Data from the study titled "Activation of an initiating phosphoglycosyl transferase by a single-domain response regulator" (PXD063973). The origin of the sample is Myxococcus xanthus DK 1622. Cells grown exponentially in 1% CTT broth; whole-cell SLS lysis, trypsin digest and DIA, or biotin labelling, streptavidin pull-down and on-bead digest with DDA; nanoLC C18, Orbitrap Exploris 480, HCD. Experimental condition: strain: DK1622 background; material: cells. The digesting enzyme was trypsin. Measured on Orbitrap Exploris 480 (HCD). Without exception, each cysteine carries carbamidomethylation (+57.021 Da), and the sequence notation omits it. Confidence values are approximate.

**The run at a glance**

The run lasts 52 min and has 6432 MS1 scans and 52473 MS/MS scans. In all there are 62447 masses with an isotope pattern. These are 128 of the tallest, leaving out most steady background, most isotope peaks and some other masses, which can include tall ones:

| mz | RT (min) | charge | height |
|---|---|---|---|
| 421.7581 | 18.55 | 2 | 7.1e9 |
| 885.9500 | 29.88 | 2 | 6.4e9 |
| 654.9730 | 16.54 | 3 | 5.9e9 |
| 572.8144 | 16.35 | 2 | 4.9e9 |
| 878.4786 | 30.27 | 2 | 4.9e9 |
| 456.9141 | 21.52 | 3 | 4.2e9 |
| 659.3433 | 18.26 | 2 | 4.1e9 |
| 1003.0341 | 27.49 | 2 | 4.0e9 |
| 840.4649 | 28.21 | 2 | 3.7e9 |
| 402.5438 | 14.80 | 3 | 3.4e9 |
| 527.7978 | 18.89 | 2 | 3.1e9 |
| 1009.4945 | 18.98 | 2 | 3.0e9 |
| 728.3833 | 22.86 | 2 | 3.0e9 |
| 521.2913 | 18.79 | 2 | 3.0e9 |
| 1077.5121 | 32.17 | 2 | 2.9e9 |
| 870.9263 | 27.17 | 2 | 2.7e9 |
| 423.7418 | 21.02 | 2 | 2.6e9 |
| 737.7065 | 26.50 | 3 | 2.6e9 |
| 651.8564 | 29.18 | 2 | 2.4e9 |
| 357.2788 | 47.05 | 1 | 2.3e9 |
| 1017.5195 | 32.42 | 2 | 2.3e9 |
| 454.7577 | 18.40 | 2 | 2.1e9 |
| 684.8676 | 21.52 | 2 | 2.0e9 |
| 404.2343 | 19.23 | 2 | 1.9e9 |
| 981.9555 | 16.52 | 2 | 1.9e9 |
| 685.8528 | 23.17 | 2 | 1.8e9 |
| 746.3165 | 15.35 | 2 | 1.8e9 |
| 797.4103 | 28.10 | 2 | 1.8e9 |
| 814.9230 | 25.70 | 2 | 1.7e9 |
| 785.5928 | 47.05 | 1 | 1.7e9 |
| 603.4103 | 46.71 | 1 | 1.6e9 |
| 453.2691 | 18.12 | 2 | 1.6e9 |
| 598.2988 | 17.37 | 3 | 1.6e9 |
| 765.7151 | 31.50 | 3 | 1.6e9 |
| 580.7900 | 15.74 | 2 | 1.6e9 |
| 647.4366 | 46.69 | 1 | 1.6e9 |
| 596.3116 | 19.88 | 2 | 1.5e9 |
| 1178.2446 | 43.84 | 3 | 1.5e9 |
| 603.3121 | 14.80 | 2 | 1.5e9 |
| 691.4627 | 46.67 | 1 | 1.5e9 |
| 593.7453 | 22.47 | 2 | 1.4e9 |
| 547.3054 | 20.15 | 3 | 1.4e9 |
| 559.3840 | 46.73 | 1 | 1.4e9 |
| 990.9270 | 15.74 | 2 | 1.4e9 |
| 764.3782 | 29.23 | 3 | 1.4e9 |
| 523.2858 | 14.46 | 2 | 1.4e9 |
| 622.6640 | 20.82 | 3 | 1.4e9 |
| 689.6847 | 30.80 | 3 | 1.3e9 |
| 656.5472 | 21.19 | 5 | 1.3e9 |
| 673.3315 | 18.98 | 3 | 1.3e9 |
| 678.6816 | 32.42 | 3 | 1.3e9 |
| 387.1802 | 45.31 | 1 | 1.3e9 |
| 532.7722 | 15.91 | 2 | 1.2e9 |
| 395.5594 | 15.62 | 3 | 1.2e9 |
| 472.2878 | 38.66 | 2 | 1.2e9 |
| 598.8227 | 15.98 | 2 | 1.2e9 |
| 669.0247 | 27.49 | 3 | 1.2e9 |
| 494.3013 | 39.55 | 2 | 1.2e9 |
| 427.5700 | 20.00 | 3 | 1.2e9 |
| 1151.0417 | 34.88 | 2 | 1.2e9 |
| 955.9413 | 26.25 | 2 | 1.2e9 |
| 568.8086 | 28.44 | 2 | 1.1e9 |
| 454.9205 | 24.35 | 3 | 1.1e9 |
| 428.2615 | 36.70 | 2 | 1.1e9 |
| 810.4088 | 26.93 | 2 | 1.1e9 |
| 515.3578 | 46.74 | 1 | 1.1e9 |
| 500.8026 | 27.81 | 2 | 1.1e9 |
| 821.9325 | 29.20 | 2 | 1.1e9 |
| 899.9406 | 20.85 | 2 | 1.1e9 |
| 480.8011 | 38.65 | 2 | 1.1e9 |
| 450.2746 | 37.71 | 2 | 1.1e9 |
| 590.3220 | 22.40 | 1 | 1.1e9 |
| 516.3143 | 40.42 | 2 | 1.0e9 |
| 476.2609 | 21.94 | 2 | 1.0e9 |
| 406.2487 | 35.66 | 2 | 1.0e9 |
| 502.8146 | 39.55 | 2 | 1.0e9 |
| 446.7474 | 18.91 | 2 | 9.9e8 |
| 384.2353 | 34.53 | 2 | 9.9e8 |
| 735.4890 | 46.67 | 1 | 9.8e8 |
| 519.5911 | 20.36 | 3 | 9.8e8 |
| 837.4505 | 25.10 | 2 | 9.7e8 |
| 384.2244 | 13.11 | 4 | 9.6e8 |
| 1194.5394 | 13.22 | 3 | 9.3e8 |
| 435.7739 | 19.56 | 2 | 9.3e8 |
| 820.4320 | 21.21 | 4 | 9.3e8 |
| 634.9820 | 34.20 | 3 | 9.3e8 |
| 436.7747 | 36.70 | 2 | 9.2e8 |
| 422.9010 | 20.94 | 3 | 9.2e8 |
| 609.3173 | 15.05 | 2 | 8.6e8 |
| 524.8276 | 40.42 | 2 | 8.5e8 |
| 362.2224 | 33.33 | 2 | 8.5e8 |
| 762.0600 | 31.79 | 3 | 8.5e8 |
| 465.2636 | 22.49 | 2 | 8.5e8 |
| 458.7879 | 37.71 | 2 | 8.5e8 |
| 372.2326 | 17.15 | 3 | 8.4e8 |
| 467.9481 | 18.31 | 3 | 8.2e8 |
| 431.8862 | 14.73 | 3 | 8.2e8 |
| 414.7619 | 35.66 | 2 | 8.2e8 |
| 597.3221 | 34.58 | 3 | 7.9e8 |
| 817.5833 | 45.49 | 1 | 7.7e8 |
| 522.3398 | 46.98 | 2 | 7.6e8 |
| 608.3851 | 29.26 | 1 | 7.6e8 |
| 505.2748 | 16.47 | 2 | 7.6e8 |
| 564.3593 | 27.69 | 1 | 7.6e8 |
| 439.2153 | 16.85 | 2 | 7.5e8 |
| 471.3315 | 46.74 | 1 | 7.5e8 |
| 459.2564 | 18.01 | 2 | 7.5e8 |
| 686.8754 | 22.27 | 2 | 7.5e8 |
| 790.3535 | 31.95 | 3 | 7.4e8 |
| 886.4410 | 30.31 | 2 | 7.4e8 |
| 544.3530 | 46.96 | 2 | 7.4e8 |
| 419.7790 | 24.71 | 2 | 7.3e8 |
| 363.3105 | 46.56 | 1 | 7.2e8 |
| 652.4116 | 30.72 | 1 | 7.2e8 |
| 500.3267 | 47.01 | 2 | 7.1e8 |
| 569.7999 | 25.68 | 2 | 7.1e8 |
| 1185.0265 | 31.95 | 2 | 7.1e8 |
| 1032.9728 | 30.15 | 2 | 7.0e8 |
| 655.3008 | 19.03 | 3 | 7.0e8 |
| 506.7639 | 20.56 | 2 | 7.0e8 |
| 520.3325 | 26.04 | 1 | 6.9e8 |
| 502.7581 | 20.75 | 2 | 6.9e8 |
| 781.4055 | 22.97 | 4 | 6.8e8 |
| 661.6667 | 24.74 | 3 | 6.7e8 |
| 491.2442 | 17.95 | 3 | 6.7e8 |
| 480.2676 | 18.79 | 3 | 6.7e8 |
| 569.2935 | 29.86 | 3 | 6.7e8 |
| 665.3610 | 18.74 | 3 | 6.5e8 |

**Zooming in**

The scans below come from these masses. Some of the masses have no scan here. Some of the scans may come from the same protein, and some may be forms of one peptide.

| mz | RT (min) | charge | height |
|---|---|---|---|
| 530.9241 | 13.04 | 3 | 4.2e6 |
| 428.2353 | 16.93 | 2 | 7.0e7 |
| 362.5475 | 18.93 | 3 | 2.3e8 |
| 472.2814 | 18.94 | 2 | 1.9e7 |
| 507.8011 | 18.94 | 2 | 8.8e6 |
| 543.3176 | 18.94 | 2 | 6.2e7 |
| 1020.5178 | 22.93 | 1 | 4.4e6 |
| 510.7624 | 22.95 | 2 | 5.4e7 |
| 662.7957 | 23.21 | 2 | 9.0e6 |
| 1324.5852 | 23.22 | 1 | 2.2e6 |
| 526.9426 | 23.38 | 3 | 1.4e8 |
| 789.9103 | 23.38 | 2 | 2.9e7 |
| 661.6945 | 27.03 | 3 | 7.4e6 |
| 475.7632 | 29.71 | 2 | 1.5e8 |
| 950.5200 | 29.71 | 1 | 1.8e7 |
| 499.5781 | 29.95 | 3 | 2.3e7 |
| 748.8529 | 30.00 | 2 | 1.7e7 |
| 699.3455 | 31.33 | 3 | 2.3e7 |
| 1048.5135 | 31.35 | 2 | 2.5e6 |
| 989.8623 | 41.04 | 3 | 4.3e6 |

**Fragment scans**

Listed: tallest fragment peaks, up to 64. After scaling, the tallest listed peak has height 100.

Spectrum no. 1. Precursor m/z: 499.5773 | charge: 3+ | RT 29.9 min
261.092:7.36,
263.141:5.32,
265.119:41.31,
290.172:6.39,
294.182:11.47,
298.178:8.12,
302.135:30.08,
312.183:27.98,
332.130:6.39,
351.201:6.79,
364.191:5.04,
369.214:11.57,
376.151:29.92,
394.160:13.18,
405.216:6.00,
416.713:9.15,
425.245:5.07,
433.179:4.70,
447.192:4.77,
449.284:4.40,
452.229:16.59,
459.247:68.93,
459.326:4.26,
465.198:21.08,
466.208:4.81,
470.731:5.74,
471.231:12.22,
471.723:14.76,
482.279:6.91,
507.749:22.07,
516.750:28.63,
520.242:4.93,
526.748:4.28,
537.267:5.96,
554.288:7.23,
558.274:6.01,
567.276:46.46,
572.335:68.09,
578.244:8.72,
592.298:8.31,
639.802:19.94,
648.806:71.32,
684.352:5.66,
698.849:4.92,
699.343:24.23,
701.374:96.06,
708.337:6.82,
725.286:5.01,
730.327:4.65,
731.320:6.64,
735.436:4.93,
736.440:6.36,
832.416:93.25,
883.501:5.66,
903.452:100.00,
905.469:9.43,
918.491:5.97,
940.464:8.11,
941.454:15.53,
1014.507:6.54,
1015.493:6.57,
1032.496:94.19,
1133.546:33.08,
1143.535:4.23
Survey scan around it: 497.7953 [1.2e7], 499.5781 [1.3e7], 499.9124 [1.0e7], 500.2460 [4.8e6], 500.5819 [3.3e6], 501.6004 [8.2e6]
ID: TVYTEAMEIFHR
Confidence: almost certain, 99%
Not ruled out: n/a
Interpreted peaks: {"y7": 903.452, "y5": 701.374, "y8": 1032.496, "y6": 832.416, "y10 2+": 648.806, "y3": 459.247, "y4": 572.335, "y9 2+": 567.276, "int(YT)": 265.119, "y9": 1133.546, "int(TEA)": 302.135, "int(YTE-H2O)": 376.151, "y8 2+": 516.750, "y2": 312.183, "y8-H2O 2+": 507.749, "int(YTEA)": 465.198, "y10-H2O 2+": 639.802, "y7 2+": 452.229, "int(YTE)": 394.160, "y6 2+": 416.713, "int(ME)": 261.092, "int(EAM)": 332.130, "y9-H2O 2+": 558.274, "y5-NH3": 684.352, "int(VY)": 263.141, "b3": 364.191, "int(TEAM)": 433.179}

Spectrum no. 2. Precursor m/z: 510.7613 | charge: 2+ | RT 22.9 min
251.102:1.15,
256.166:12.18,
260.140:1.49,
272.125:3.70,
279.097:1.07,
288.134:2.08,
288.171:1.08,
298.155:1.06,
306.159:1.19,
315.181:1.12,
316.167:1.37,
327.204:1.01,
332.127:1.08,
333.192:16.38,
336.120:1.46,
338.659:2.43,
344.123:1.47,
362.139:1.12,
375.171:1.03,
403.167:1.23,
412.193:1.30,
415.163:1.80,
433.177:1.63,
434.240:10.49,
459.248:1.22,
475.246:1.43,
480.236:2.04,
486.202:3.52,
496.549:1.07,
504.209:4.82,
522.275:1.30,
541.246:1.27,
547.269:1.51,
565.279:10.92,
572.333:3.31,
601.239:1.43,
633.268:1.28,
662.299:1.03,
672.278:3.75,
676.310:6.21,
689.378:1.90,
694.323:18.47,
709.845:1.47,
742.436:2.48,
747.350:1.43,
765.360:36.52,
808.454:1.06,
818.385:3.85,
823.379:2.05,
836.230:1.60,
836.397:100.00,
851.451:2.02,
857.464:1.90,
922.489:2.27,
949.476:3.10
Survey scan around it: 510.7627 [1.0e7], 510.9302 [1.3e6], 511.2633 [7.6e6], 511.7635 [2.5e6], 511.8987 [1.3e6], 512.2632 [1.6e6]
ID: ALAAEMTWK
Confidence: almost certain, 99%
Not ruled out: n/a
Interpreted peaks: {"y7": 836.397, "y6": 765.360, "y5": 694.323, "y2": 333.192, "b3": 256.166, "y4": 565.279, "y3": 434.240, "y5-H2O": 676.310, "y7-H2O": 818.385, "int(AAE)": 272.125, "y8": 949.476, "y5-H2O 2+": 338.659, "int(TW)": 288.134, "int(AEMT)": 433.177, "y4-H2O": 547.269, "int(TW-CO)": 260.140, "y6-H2O": 747.350, "y8 2+": 475.246, "y2-NH3": 316.167, "int(AAEM)": 403.167, "y2-H2O": 315.181, "int(EMT)": 362.139, "int(AEM)": 332.127, "b4": 327.204}

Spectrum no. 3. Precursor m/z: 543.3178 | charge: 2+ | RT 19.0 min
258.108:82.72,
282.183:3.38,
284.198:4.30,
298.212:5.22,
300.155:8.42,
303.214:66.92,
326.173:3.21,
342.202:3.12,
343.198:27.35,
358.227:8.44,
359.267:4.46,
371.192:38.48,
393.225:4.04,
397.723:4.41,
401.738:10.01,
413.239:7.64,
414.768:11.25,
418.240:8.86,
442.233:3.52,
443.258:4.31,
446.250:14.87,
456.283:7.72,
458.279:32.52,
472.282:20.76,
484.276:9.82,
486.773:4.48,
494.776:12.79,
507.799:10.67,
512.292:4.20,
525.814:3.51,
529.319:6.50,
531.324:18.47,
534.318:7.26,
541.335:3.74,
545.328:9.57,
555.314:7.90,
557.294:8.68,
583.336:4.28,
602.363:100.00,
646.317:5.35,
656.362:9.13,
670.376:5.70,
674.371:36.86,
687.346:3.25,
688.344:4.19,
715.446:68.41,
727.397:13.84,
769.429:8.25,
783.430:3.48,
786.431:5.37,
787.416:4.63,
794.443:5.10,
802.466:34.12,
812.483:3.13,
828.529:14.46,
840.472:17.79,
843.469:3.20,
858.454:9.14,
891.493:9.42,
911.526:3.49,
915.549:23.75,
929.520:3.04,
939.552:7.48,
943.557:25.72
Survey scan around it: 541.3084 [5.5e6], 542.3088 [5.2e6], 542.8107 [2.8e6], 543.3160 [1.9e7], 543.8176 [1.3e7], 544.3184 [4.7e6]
ID: AADLIALDKR
Confidence: almost certain, 99%
Not ruled out: n/a
Interpreted peaks: {"y5": 602.363, "b3": 258.108, "y6": 715.446, "y2": 303.214, "b4": 371.192, "a4": 343.198, "y8": 943.557, "y8 2+": 472.282, "y4": 531.324, "y7": 828.529, "y7 2+": 414.768, "y9 2+": 507.799, "b5": 484.276, "y3": 418.240, "y6 2+": 358.227, "int(ADL)": 300.155, "b6": 555.314, "a5": 456.283, "int(ADLI)": 413.239, "parent-H2O 2+": 534.318, "int(LIA)": 298.212, "b9": 911.526, "b8": 783.430, "int(DLI)": 342.202}

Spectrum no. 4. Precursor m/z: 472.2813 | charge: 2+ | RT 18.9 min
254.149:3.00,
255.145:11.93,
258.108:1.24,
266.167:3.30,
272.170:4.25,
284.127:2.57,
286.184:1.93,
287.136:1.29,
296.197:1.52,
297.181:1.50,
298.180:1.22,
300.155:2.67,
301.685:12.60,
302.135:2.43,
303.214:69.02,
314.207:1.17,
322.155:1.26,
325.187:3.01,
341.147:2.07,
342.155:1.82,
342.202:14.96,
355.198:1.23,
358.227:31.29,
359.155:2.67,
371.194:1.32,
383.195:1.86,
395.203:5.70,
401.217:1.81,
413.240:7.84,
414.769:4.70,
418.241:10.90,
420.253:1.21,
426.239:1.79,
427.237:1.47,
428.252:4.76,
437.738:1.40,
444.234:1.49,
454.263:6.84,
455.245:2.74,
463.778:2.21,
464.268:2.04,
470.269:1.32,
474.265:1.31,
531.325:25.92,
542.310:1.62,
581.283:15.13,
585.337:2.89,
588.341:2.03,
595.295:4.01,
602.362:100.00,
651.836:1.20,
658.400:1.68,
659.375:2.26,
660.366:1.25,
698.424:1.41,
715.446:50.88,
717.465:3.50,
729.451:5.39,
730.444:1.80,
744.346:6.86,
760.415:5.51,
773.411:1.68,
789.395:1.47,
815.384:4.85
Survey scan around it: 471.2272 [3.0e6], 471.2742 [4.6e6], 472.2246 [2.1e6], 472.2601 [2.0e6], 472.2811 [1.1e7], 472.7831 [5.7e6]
Against scan 3, the neutral mass is about 142.07 Da lighter. The two peak together, so the shorter may have broken off the longer in the ion source. Shared peaks include that scan's y2, y3, y4, y5, y6, y6 2+ and y7 2+. Shifted by that mass: that scan's b5 to 342.202 (b3 here), b6 to 413.240 (b4 here).
ID: DLIALDKR
Confidence: almost certain, 99%
Not ruled out: n/a
Interpreted peaks: {"y5": 602.362, "y2": 303.214, "y6": 715.446, "y6 2+": 358.227, "y4": 531.325, "b3": 342.202, "y5 2+": 301.685, "y3": 418.241, "b4": 413.240, "int(ALDK)": 428.252, "y7 2+": 414.769, "y4 2+": 266.167, "y5-NH3": 585.337, "int(ALD)": 300.155, "y2-NH3": 286.184, "y3-NH3": 401.217, "y6-NH3": 698.424, "a3": 314.207}

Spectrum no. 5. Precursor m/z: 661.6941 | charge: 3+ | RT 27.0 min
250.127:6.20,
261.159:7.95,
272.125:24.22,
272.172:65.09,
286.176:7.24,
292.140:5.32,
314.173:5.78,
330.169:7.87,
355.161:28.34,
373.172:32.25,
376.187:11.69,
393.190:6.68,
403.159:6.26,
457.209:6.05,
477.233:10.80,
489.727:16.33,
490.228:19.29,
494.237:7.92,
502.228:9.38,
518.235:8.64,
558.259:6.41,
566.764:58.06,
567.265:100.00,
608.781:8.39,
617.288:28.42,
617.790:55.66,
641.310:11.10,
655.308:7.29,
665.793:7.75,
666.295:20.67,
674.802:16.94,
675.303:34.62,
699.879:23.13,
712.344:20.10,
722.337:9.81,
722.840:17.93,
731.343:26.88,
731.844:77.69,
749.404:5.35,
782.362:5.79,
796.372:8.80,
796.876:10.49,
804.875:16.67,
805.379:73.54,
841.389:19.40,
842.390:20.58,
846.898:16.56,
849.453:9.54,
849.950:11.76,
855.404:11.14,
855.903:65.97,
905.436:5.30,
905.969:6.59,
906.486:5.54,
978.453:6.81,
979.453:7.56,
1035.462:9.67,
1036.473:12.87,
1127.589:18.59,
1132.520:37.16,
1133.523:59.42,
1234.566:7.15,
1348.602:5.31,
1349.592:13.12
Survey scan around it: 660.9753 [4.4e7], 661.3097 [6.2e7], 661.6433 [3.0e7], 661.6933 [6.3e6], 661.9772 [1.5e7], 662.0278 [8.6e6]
ID: TAIAEVPFGGGKGGIQIDPR
Confidence: about even, 60%
Not ruled out: n/a
Interpreted peaks: {"y2": 272.172, "y14 2+": 699.879, "y17 2+ iso1": 849.950, "y17 2+": 849.453, "b3": 286.176}
Another precursor seems to contribute: GDVTFLDTPGHEAFTSMR (3+), giving b3 272.125, b4 373.172, y3 393.190, y4 494.237, y5 641.310, y6 712.344, y7 841.389, y8 978.453, y9 1035.462, y10 1132.520, y12 1348.602

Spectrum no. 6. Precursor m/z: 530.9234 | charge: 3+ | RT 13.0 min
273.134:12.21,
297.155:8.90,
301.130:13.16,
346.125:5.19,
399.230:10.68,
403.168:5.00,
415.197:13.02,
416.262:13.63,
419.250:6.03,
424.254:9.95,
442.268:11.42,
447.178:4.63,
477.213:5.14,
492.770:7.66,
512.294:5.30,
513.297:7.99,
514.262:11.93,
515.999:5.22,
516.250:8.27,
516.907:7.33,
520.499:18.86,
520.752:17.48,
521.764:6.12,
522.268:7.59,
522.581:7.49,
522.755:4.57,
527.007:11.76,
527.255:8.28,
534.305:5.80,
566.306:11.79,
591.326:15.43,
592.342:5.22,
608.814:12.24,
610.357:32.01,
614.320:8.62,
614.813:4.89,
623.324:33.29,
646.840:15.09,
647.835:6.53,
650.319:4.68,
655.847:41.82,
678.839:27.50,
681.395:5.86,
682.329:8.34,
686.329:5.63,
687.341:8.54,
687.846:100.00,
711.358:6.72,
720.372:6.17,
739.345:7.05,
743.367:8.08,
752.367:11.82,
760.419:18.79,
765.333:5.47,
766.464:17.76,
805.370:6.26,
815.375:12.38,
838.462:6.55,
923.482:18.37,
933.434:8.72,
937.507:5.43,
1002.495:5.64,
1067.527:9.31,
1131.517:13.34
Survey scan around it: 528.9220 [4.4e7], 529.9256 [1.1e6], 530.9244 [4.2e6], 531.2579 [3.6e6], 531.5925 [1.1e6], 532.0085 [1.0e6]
ID: SEENFM(+15.99)RAPAPTPK
Confidence: almost certain, 99%
Not ruled out: n/a
Interpreted peaks: {"y12 2+": 687.846, "y12-CH4SO 2+": 655.847, "y11 2+": 623.324, "y6": 610.357, "y12-H2O 2+": 678.839, "y11-CH4SO 2+": 591.326, "y13 2+": 752.367, "y10 2+": 566.306, "y4": 442.268, "y4-H2O": 424.254, "y11-H2O 2+": 614.320, "y13-H2O 2+": 743.367, "y9 2+": 492.770, "y13-CH4SO 2+": 720.372, "y8 2+": 419.250, "y7": 681.395, "y10-CH4SO 2+": 534.305, "y6-H2O": 592.342, "b3": 346.125, "y11-NH3 2+": 614.813, "b7-NH3 2+": 447.178}

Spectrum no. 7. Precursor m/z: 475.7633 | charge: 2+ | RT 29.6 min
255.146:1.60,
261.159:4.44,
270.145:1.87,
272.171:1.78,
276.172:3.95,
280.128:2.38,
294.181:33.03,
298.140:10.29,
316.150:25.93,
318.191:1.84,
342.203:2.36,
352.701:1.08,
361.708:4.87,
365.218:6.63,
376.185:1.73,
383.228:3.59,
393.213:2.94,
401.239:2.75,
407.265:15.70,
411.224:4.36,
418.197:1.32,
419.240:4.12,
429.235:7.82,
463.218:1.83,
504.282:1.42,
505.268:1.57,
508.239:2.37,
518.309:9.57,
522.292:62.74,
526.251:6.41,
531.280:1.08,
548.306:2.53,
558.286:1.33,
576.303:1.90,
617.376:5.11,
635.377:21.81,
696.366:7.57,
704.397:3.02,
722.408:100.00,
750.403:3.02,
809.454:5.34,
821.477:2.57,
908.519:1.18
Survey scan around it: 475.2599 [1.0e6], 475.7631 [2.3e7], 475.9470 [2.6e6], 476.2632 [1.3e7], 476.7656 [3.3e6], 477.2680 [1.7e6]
ID: EVSLDLFK
Confidence: almost certain, 99%
Not ruled out: n/a
Interpreted peaks: {"y6": 722.408, "y4": 522.292, "y2": 294.181, "b3": 316.150, "y5": 635.377, "y3": 407.265, "b3-H2O": 298.140, "b4": 429.235, "b5-H2O": 526.251, "y6 2+": 361.708, "int(LF)": 261.159, "b4-H2O": 411.224, "y2-H2O": 276.172, "y6-H2O": 704.397, "a4": 401.239, "y7": 821.477, "int(LDL)": 342.203, "y5 2+": 318.191, "int(DLF)": 376.185, "y4-NH3": 505.268, "y4-H2O": 504.282, "y6-H2O 2+": 352.701}
Another precursor seems to contribute: LDRVPDLVVFPR (3+), giving y2 272.171, y3 419.240, y4 518.309, y5 617.376, b6 696.366, b7 809.454, b8 908.519

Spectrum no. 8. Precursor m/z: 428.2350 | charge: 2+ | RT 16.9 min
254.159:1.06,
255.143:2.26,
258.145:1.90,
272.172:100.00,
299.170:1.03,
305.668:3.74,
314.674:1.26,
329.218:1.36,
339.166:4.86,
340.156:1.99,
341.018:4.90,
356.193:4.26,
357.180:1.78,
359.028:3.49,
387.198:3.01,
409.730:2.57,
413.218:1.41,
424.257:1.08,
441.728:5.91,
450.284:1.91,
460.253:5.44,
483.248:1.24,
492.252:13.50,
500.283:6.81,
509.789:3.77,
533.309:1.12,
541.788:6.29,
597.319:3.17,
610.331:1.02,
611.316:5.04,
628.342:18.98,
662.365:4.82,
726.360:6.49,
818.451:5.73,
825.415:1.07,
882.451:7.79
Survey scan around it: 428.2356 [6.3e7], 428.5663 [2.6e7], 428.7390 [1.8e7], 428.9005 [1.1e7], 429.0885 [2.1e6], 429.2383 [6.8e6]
ID: GGIQIDPR
Confidence: highly likely, 90%
Not ruled out: n/a
Interpreted peaks: {"y2": 272.172, "y5": 628.342, "y4": 500.283, "y5-NH3": 611.316, "b4-NH3": 339.166, "b4": 356.193, "y5-H2O 2+": 305.668, "y3": 387.198, "y2-NH3": 255.143, "y5 2+": 314.674, "y2-H2O": 254.159, "int(GIQ)": 299.170, "y5-H2O": 610.331}
Another precursor seems to contribute: TVVTGVEM(+15.99)FRK (3+), giving y3 450.284, y4 597.319, y5 726.360, y7 882.451

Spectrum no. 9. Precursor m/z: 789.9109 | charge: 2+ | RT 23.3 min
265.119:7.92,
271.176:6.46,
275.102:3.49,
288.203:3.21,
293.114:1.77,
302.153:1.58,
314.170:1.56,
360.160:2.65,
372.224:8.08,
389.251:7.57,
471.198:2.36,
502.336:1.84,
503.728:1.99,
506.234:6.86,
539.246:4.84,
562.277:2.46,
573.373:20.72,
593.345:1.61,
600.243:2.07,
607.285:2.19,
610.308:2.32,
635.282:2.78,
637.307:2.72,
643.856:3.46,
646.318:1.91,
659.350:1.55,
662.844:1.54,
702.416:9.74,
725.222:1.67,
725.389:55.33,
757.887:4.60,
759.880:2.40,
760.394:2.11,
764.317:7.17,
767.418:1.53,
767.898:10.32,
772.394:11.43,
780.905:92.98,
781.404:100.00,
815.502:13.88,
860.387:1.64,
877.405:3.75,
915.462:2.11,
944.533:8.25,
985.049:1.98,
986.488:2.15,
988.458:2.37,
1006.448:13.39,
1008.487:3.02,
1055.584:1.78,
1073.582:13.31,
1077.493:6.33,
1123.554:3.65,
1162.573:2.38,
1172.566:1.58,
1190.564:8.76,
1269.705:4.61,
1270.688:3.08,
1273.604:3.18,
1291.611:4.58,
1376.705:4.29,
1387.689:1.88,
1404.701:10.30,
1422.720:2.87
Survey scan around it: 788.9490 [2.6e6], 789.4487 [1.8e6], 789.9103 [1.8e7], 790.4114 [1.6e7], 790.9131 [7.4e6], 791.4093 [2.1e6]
ID: EYGREEIEAITLR
Confidence: almost certain, 99%
Not ruled out: n/a
Interpreted peaks: {"parent-NH3 2+": 781.404, "parent-H2O 2+": 780.905, "y12 2+": 725.389, "y5": 573.373, "y7": 815.502, "b8": 1006.448, "y9": 1073.582, "b12": 1404.701, "y6": 702.416, "b10": 1190.564, "y8": 944.533, "y3-NH3": 372.224, "a2": 265.119, "y3": 389.251, "b6": 764.317, "b4": 506.234, "y2-NH3": 271.176, "b9": 1077.493, "b9 2+": 539.246, "b11": 1291.611, "a12": 1376.705, "b7": 877.405, "b2-H2O": 275.102, "y11 2+": 643.856, "y2": 288.203, "b11-H2O": 1273.604, "b5": 635.282, "b11-H2O 2+": 637.307, "a10": 1162.573, "a5": 607.285, "b8 2+": 503.728, "b11 2+": 646.318, "b12-NH3": 1387.689, "y4": 502.336, "y9-H2O": 1055.584, "b2": 293.114, "b7-NH3": 860.387, "b10-H2O": 1172.566, "int(IEA)": 314.170}

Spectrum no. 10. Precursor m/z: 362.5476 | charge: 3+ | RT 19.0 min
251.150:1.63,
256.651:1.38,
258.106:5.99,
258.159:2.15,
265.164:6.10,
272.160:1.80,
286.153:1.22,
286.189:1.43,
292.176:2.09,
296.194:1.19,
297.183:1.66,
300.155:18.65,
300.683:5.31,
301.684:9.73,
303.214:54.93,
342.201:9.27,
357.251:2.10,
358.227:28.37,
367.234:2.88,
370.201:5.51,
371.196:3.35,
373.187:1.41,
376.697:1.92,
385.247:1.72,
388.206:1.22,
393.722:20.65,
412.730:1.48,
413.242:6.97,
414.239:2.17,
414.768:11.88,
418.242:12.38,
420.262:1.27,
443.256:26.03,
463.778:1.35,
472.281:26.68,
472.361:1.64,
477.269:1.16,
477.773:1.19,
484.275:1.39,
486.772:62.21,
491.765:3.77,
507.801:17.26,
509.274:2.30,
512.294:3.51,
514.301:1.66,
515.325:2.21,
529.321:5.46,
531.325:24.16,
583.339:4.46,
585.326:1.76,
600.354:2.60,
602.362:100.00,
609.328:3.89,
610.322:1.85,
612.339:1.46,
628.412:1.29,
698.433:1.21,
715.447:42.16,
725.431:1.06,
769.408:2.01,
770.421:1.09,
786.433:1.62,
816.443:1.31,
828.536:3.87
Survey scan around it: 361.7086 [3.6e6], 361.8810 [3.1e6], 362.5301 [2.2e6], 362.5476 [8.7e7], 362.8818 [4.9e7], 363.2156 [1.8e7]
The same neutral mass as scan 3, at another charge and at about the same time. Recurring here: that scan's y4, y5, y6, y6 2+, y7, y7 2+, y8 2+ and y9 2+.
ID: AADLIALDKR
Confidence: almost certain, 99%
Not ruled out: n/a
Interpreted peaks: {"y5": 602.362, "y2": 303.214, "y6": 715.447, "y6 2+": 358.227, "y8 2+": 472.281, "y4": 531.325, "int(ADL)": 300.155, "y9 2+": 507.801, "y3": 418.242, "y7 2+": 414.768, "y5 2+": 301.684, "int(DLI)": 342.201, "int(ADLI)": 413.242, "b3": 258.106, "y7": 828.536, "b4": 371.196, "y4-NH3": 514.301, "y2-NH3": 286.189, "b5": 484.275}

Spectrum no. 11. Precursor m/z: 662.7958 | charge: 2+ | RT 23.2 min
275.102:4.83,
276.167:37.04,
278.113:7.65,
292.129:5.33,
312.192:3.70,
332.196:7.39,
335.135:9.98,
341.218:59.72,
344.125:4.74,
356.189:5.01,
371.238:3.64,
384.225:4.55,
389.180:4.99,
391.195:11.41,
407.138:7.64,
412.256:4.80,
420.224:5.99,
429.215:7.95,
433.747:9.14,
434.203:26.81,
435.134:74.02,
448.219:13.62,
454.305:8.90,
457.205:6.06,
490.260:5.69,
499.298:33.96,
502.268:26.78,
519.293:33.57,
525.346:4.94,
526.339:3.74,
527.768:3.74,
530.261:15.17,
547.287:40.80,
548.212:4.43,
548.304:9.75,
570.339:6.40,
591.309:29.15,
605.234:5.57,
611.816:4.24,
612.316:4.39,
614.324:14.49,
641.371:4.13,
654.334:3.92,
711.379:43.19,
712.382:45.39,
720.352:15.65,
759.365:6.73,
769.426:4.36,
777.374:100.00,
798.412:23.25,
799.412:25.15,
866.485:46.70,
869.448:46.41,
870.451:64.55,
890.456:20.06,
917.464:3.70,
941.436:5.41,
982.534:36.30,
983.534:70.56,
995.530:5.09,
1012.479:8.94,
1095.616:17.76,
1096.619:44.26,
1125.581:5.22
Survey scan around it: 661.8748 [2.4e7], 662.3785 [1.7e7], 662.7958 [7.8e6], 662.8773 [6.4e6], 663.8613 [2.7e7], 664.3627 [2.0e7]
ID: (-17.03)-QYCIGETVDTR
Confidence: almost certain, 99%
Not ruled out: n/a
Interpreted peaks: {"y7": 777.374, "b3": 435.134, "y2": 276.167, "y5": 591.309, "y8": 890.456, "y6": 720.352, "y3": 391.195, "a3": 407.138, "y7-H2O": 759.365, "y4": 490.260, "b5": 605.234, "b2": 275.102, "b4": 548.212}
Another precursor seems to contribute: NIIIASPNGAPVR (2+), giving b3 341.218, y3 371.238, b4 454.305, y5 499.298

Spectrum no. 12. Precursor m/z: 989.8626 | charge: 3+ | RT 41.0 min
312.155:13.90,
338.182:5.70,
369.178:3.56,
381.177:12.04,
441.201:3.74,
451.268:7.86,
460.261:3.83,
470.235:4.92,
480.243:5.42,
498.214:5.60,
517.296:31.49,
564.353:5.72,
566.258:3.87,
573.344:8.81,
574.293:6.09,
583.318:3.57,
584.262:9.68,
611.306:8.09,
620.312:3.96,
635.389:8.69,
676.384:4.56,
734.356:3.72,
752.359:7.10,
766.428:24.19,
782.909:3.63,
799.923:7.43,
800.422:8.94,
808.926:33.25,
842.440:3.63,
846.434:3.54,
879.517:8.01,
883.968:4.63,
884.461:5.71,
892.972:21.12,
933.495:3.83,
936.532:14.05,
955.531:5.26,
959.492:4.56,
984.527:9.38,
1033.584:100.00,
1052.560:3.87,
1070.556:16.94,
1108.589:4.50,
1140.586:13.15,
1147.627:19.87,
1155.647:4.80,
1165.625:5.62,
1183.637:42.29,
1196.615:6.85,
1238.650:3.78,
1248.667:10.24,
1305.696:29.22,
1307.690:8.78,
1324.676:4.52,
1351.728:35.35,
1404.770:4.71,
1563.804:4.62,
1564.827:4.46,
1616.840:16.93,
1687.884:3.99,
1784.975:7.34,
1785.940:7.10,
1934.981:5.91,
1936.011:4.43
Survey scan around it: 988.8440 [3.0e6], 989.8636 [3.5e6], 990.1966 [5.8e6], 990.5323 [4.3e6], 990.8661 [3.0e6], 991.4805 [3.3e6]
ID: LKSMIGPDIDIPAPDVGTNPGIMALLYR
Confidence: almost certain, 99%
Not ruled out: n/a
Interpreted peaks: {"y9": 1033.584, "b11": 1183.637, "b13": 1351.728, "y15 2+": 808.926, "y9 2+": 517.296, "y12": 1305.696, "y6": 766.428, "y17 2+": 892.972, "y10": 1147.627, "b10": 1070.556, "y15": 1616.840, "y8": 936.532, "int(PDV)": 312.155, "int(PAPD)": 381.177, "y11": 1248.667, "y15-NH3 2+": 800.422, "b5": 573.344, "y5": 635.389, "y7": 879.517, "y3": 451.268, "y15-H2O 2+": 799.923, "b19": 1934.981, "y4": 564.353, "y17-NH3 2+": 884.461, "y2": 338.182, "b11-H2O": 1165.625, "int(PAPDV)": 480.243, "b9": 955.531, "a11": 1155.647, "y13": 1404.770, "y17-H2O 2+": 883.968, "b15": 1563.804, "b19-NH3 2+": 959.492, "y16": 1687.884, "b4": 460.261, "int(PDID)": 441.201, "b8": 842.440, "b11-H2O 2+": 583.318, "int(PDVG)": 369.178}

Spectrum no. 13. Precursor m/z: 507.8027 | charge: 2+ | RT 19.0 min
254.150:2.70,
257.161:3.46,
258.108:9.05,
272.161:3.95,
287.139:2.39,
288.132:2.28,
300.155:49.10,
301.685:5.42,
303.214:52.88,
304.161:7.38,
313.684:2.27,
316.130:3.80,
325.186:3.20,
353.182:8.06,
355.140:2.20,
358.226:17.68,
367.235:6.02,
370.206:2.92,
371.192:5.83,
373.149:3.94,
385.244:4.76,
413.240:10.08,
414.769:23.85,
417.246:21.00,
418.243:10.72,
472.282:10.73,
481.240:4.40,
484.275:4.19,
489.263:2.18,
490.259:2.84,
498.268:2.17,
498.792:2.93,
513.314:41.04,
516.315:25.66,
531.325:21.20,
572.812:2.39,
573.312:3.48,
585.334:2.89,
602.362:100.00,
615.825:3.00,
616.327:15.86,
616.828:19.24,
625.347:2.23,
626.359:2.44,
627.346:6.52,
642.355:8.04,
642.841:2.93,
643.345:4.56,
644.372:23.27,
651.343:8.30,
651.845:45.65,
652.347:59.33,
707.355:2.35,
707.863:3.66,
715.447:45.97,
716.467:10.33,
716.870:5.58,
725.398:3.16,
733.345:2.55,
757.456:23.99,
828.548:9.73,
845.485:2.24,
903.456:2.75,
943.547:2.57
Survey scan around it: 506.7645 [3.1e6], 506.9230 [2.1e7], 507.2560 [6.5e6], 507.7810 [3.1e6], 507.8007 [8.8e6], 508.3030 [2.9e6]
Compared with scan 10, the neutral mass is about 71.03 Da lighter. The two peak together, so the shorter may have broken off the longer in the ion source. Recurring here: scan 10's y3, y4, y5, y5 2+, y6, y6 2+, y7 2+ and y8 2+. Moved by the same mass: that scan's b5 to 413.240 (b4 here).
ID: ADLIALDKR
Confidence: almost certain, 99%
Not ruled out: n/a
Interpreted peaks: {"y5": 602.362, "y2": 303.214, "b3": 300.155, "y6": 715.447, "y4-H2O": 513.314, "y7 2+": 414.769, "y4": 531.325, "y6 2+": 358.226, "y8 2+": 472.282, "y3": 418.243, "b4": 413.240, "y5 2+": 301.685, "a4": 385.244, "b5": 484.275, "a3": 272.161, "y4-H2O 2+": 257.161, "parent-H2O 2+": 498.792, "y5-NH3": 585.334}

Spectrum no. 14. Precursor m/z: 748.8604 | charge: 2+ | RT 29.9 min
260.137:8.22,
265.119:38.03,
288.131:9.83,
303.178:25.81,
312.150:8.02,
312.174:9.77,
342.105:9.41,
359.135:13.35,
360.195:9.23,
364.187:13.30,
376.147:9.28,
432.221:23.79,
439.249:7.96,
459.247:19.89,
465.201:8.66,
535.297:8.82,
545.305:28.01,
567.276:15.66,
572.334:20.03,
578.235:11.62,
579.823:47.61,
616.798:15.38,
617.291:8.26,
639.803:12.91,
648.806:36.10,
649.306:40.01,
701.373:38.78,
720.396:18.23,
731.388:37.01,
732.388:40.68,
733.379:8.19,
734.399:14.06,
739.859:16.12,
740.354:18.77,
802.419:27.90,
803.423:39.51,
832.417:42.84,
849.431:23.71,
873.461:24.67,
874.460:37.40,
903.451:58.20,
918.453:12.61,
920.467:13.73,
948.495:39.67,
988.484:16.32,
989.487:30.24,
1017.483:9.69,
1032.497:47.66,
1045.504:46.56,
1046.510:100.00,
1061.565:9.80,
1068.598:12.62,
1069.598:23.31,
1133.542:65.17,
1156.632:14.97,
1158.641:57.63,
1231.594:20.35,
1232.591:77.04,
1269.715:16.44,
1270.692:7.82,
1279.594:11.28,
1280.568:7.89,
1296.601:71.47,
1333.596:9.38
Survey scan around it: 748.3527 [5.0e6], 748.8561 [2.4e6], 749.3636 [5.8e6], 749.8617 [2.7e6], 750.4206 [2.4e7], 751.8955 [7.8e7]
The same neutral mass as scan 1, at another charge and at about the same time. Recurring here: that scan's y4, y5, y6, y7, y8, y9, y9 2+ and y10 2+.
ID: TVYTEAMEIFHR
Confidence: almost certain, 99%
Not ruled out: n/a
Interpreted peaks: {"y10": 1296.601, "y9": 1133.542, "y7": 903.451, "y8": 1032.497, "y6": 832.417, "y10 2+ iso1": 649.306, "y5": 701.373, "y10 2+": 648.806, "y4": 572.334, "y3": 459.247, "parent-NH3 2+": 740.354, "parent-H2O 2+": 739.859, "y9 2+": 567.276, "b3": 364.187, "y10-H2O 2+": 639.803, "y2": 312.174, "int(YTEA)": 465.201}
Another precursor seems to contribute: YTWGDAAWLEQR (2+), giving b2 265.119, y2 303.178, y3 432.221, y4 545.305, y5 731.388, y6 802.419, y7 873.461, y8 988.484, y9 1045.504, y10 1231.594

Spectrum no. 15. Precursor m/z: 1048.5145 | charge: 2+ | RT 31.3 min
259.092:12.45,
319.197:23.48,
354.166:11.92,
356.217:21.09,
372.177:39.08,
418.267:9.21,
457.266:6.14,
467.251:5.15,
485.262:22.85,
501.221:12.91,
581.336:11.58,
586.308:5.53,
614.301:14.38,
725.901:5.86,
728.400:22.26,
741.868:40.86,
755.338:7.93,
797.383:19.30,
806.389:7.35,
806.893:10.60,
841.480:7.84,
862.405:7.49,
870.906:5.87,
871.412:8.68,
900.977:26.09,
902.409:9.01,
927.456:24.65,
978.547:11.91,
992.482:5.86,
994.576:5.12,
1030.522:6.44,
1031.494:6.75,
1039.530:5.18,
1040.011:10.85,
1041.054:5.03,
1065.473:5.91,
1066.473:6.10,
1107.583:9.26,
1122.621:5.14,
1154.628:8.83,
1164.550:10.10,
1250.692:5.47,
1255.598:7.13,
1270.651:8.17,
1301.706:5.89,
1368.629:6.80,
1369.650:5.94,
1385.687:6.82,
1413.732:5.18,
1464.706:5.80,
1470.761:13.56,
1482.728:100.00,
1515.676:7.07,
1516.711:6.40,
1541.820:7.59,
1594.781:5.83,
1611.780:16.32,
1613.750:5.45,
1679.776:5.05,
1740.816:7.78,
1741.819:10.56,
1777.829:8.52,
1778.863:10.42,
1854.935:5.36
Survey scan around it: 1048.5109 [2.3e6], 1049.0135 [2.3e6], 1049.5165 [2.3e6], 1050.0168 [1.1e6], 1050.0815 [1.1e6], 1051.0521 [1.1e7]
ID: LELEEPDYEHIFYVTAK
Confidence: almost certain, 99%
Not ruled out: n/a
Interpreted peaks: {"y12": 1482.728, "y12 2+": 741.868, "int(ELE)": 372.177, "y15 2+": 927.456, "y3": 319.197, "b4": 485.262, "y6": 728.400, "b3": 356.217, "y13-H2O 2+": 797.383, "y13": 1611.780, "b5": 614.301, "int(ELEE)": 501.221, "int(EE)": 259.092, "int(ELE-H2O)": 354.166, "y8": 978.547, "y5": 581.336, "parent-NH3 2+": 1040.011, "y13 2+ iso1": 806.893, "y14 iso1": 1741.819, "y9": 1107.583, "y4": 418.267, "y14 2+ iso1": 871.412, "b14": 1777.829, "y10": 1270.651, "int(PDYEHI)": 755.338, "y7": 841.480, "y14": 1740.816, "y14-NH3 2+": 862.405, "y13 2+": 806.389, "b12": 1515.676, "y11": 1385.687, "b11": 1368.629, "a4": 457.266, "y14 2+": 870.906, "y12-H2O": 1464.706, "a5": 586.308, "parent-H2O 2+": 1039.530, "b4-H2O": 467.251}

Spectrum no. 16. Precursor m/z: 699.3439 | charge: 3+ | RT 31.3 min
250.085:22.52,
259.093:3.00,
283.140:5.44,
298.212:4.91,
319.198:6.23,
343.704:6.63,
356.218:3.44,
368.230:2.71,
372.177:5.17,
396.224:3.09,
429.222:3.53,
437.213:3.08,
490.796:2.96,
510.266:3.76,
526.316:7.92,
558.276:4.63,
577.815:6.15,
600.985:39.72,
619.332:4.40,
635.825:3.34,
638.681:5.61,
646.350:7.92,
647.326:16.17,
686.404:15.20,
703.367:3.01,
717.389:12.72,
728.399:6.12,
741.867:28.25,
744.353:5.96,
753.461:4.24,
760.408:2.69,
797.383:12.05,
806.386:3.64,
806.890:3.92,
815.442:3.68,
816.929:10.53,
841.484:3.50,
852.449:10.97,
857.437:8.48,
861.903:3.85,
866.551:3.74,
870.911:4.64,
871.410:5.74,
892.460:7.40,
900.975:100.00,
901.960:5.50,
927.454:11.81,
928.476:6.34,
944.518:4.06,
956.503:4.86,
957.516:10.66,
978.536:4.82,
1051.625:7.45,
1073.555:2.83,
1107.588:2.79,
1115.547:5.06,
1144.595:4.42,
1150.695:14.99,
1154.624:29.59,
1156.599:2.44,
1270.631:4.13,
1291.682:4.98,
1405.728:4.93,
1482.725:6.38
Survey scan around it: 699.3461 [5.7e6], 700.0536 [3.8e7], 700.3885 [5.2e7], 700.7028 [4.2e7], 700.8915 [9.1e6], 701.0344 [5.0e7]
The same neutral mass as scan 15, in a different charge state and at about the same time. Shared peaks include scan 15's y7, y8, y9, y12, y12 2+, y13 2+, y14 2+ and y15 2+.
ID: LELEEPDYEHIFYVTAK
Confidence: almost certain, 99%
Not ruled out: n/a
Interpreted peaks: {"y12 2+": 741.867, "y13-H2O 2+": 797.383, "y15 2+": 927.454, "y12": 1482.725, "y3": 319.198, "y6": 728.399, "y14 2+ iso1": 871.410, "y8": 978.536, "y14 2+": 870.911, "y13 2+ iso1": 806.890, "y14-H2O 2+": 861.903, "y13 2+": 806.386, "y7": 841.484, "b3": 356.218, "y10 2+": 635.825, "y9": 1107.588}
Another precursor seems to contribute: AIIPANINHPELEPMIIGR (3+), giving b3 298.212, y6 686.404, y7 815.442, y10 1154.624, y11 1291.682, y12 1405.728

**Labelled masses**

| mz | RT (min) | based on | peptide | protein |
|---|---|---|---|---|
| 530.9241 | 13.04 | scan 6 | SEENFM(+15.99)RAPAPTPK | Glu/Leu/Phe/Val dehydrogenase (A0A7Y4IFH3) |
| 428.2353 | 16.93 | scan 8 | GGIQIDPR | Glu/Leu/Phe/Val dehydrogenase (A0A7Y4IFH3) |
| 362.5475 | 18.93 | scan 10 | AADLIALDKR | Glu/Leu/Phe/Val dehydrogenase (A0A7Y4IFH3) |
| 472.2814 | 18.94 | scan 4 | DLIALDKR | Glu/Leu/Phe/Val dehydrogenase (A0A7Y4IFH3) |
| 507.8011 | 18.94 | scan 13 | ADLIALDKR | Glu/Leu/Phe/Val dehydrogenase (A0A7Y4IFH3) |
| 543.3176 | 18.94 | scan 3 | AADLIALDKR | Glu/Leu/Phe/Val dehydrogenase (A0A7Y4IFH3) |
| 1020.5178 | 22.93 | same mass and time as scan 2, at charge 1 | ALAAEMTWK | Glu/Leu/Phe/Val dehydrogenase (A0A7Y4IFH3) |
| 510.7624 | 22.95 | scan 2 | ALAAEMTWK | Glu/Leu/Phe/Val dehydrogenase (A0A7Y4IFH3) |
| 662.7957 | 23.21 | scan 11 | (-17.03)-QYCIGETVDTR | a variant or close relative of Glu/Leu/Phe/Val dehydrogenase (A0A7Y4IFH3) |
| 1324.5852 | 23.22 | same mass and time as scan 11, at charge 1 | (-17.03)-QYCIGETVDTR | a variant or close relative of Glu/Leu/Phe/Val dehydrogenase (A0A7Y4IFH3) |
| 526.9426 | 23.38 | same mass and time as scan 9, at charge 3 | EYGREEIEAITLR | Glu/Leu/Phe/Val dehydrogenase (A0A7Y4IFH3) |
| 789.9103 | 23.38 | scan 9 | EYGREEIEAITLR | Glu/Leu/Phe/Val dehydrogenase (A0A7Y4IFH3) |
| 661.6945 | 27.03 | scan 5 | TAIAEVPFGGGKGGIQIDPR (uncertain) | Glu/Leu/Phe/Val dehydrogenase (A0A7Y4IFH3), if the peptide is right |
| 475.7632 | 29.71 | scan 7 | EVSLDLFK | Glu/Leu/Phe/Val dehydrogenase (A0A7Y4IFH3) |
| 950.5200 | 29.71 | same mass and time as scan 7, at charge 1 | EVSLDLFK | Glu/Leu/Phe/Val dehydrogenase (A0A7Y4IFH3) |
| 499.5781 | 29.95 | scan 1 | TVYTEAMEIFHR | Glu/Leu/Phe/Val dehydrogenase (A0A7Y4IFH3) |
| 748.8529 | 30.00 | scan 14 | TVYTEAMEIFHR | Glu/Leu/Phe/Val dehydrogenase (A0A7Y4IFH3) |
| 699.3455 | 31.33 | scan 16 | LELEEPDYEHIFYVTAK | Glu/Leu/Phe/Val dehydrogenase (A0A7Y4IFH3) |
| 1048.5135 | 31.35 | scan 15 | LELEEPDYEHIFYVTAK | Glu/Leu/Phe/Val dehydrogenase (A0A7Y4IFH3) |
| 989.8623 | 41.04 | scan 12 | LKSMIGPDIDIPAPDVGTNPGIMALLYR | Glu/Leu/Phe/Val dehydrogenase (A0A7Y4IFH3) |

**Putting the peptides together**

- Scans 1, 2, 3, 4, 6, 7, 8, 9, 10, 11, 12, 13, 14, 15 and 16: 12 peptides of Glu/Leu/Phe/Val dehydrogenase (HNV28_08255, A0A7Y4IFH3) or of its close relatives. Scan 5 may belong here too.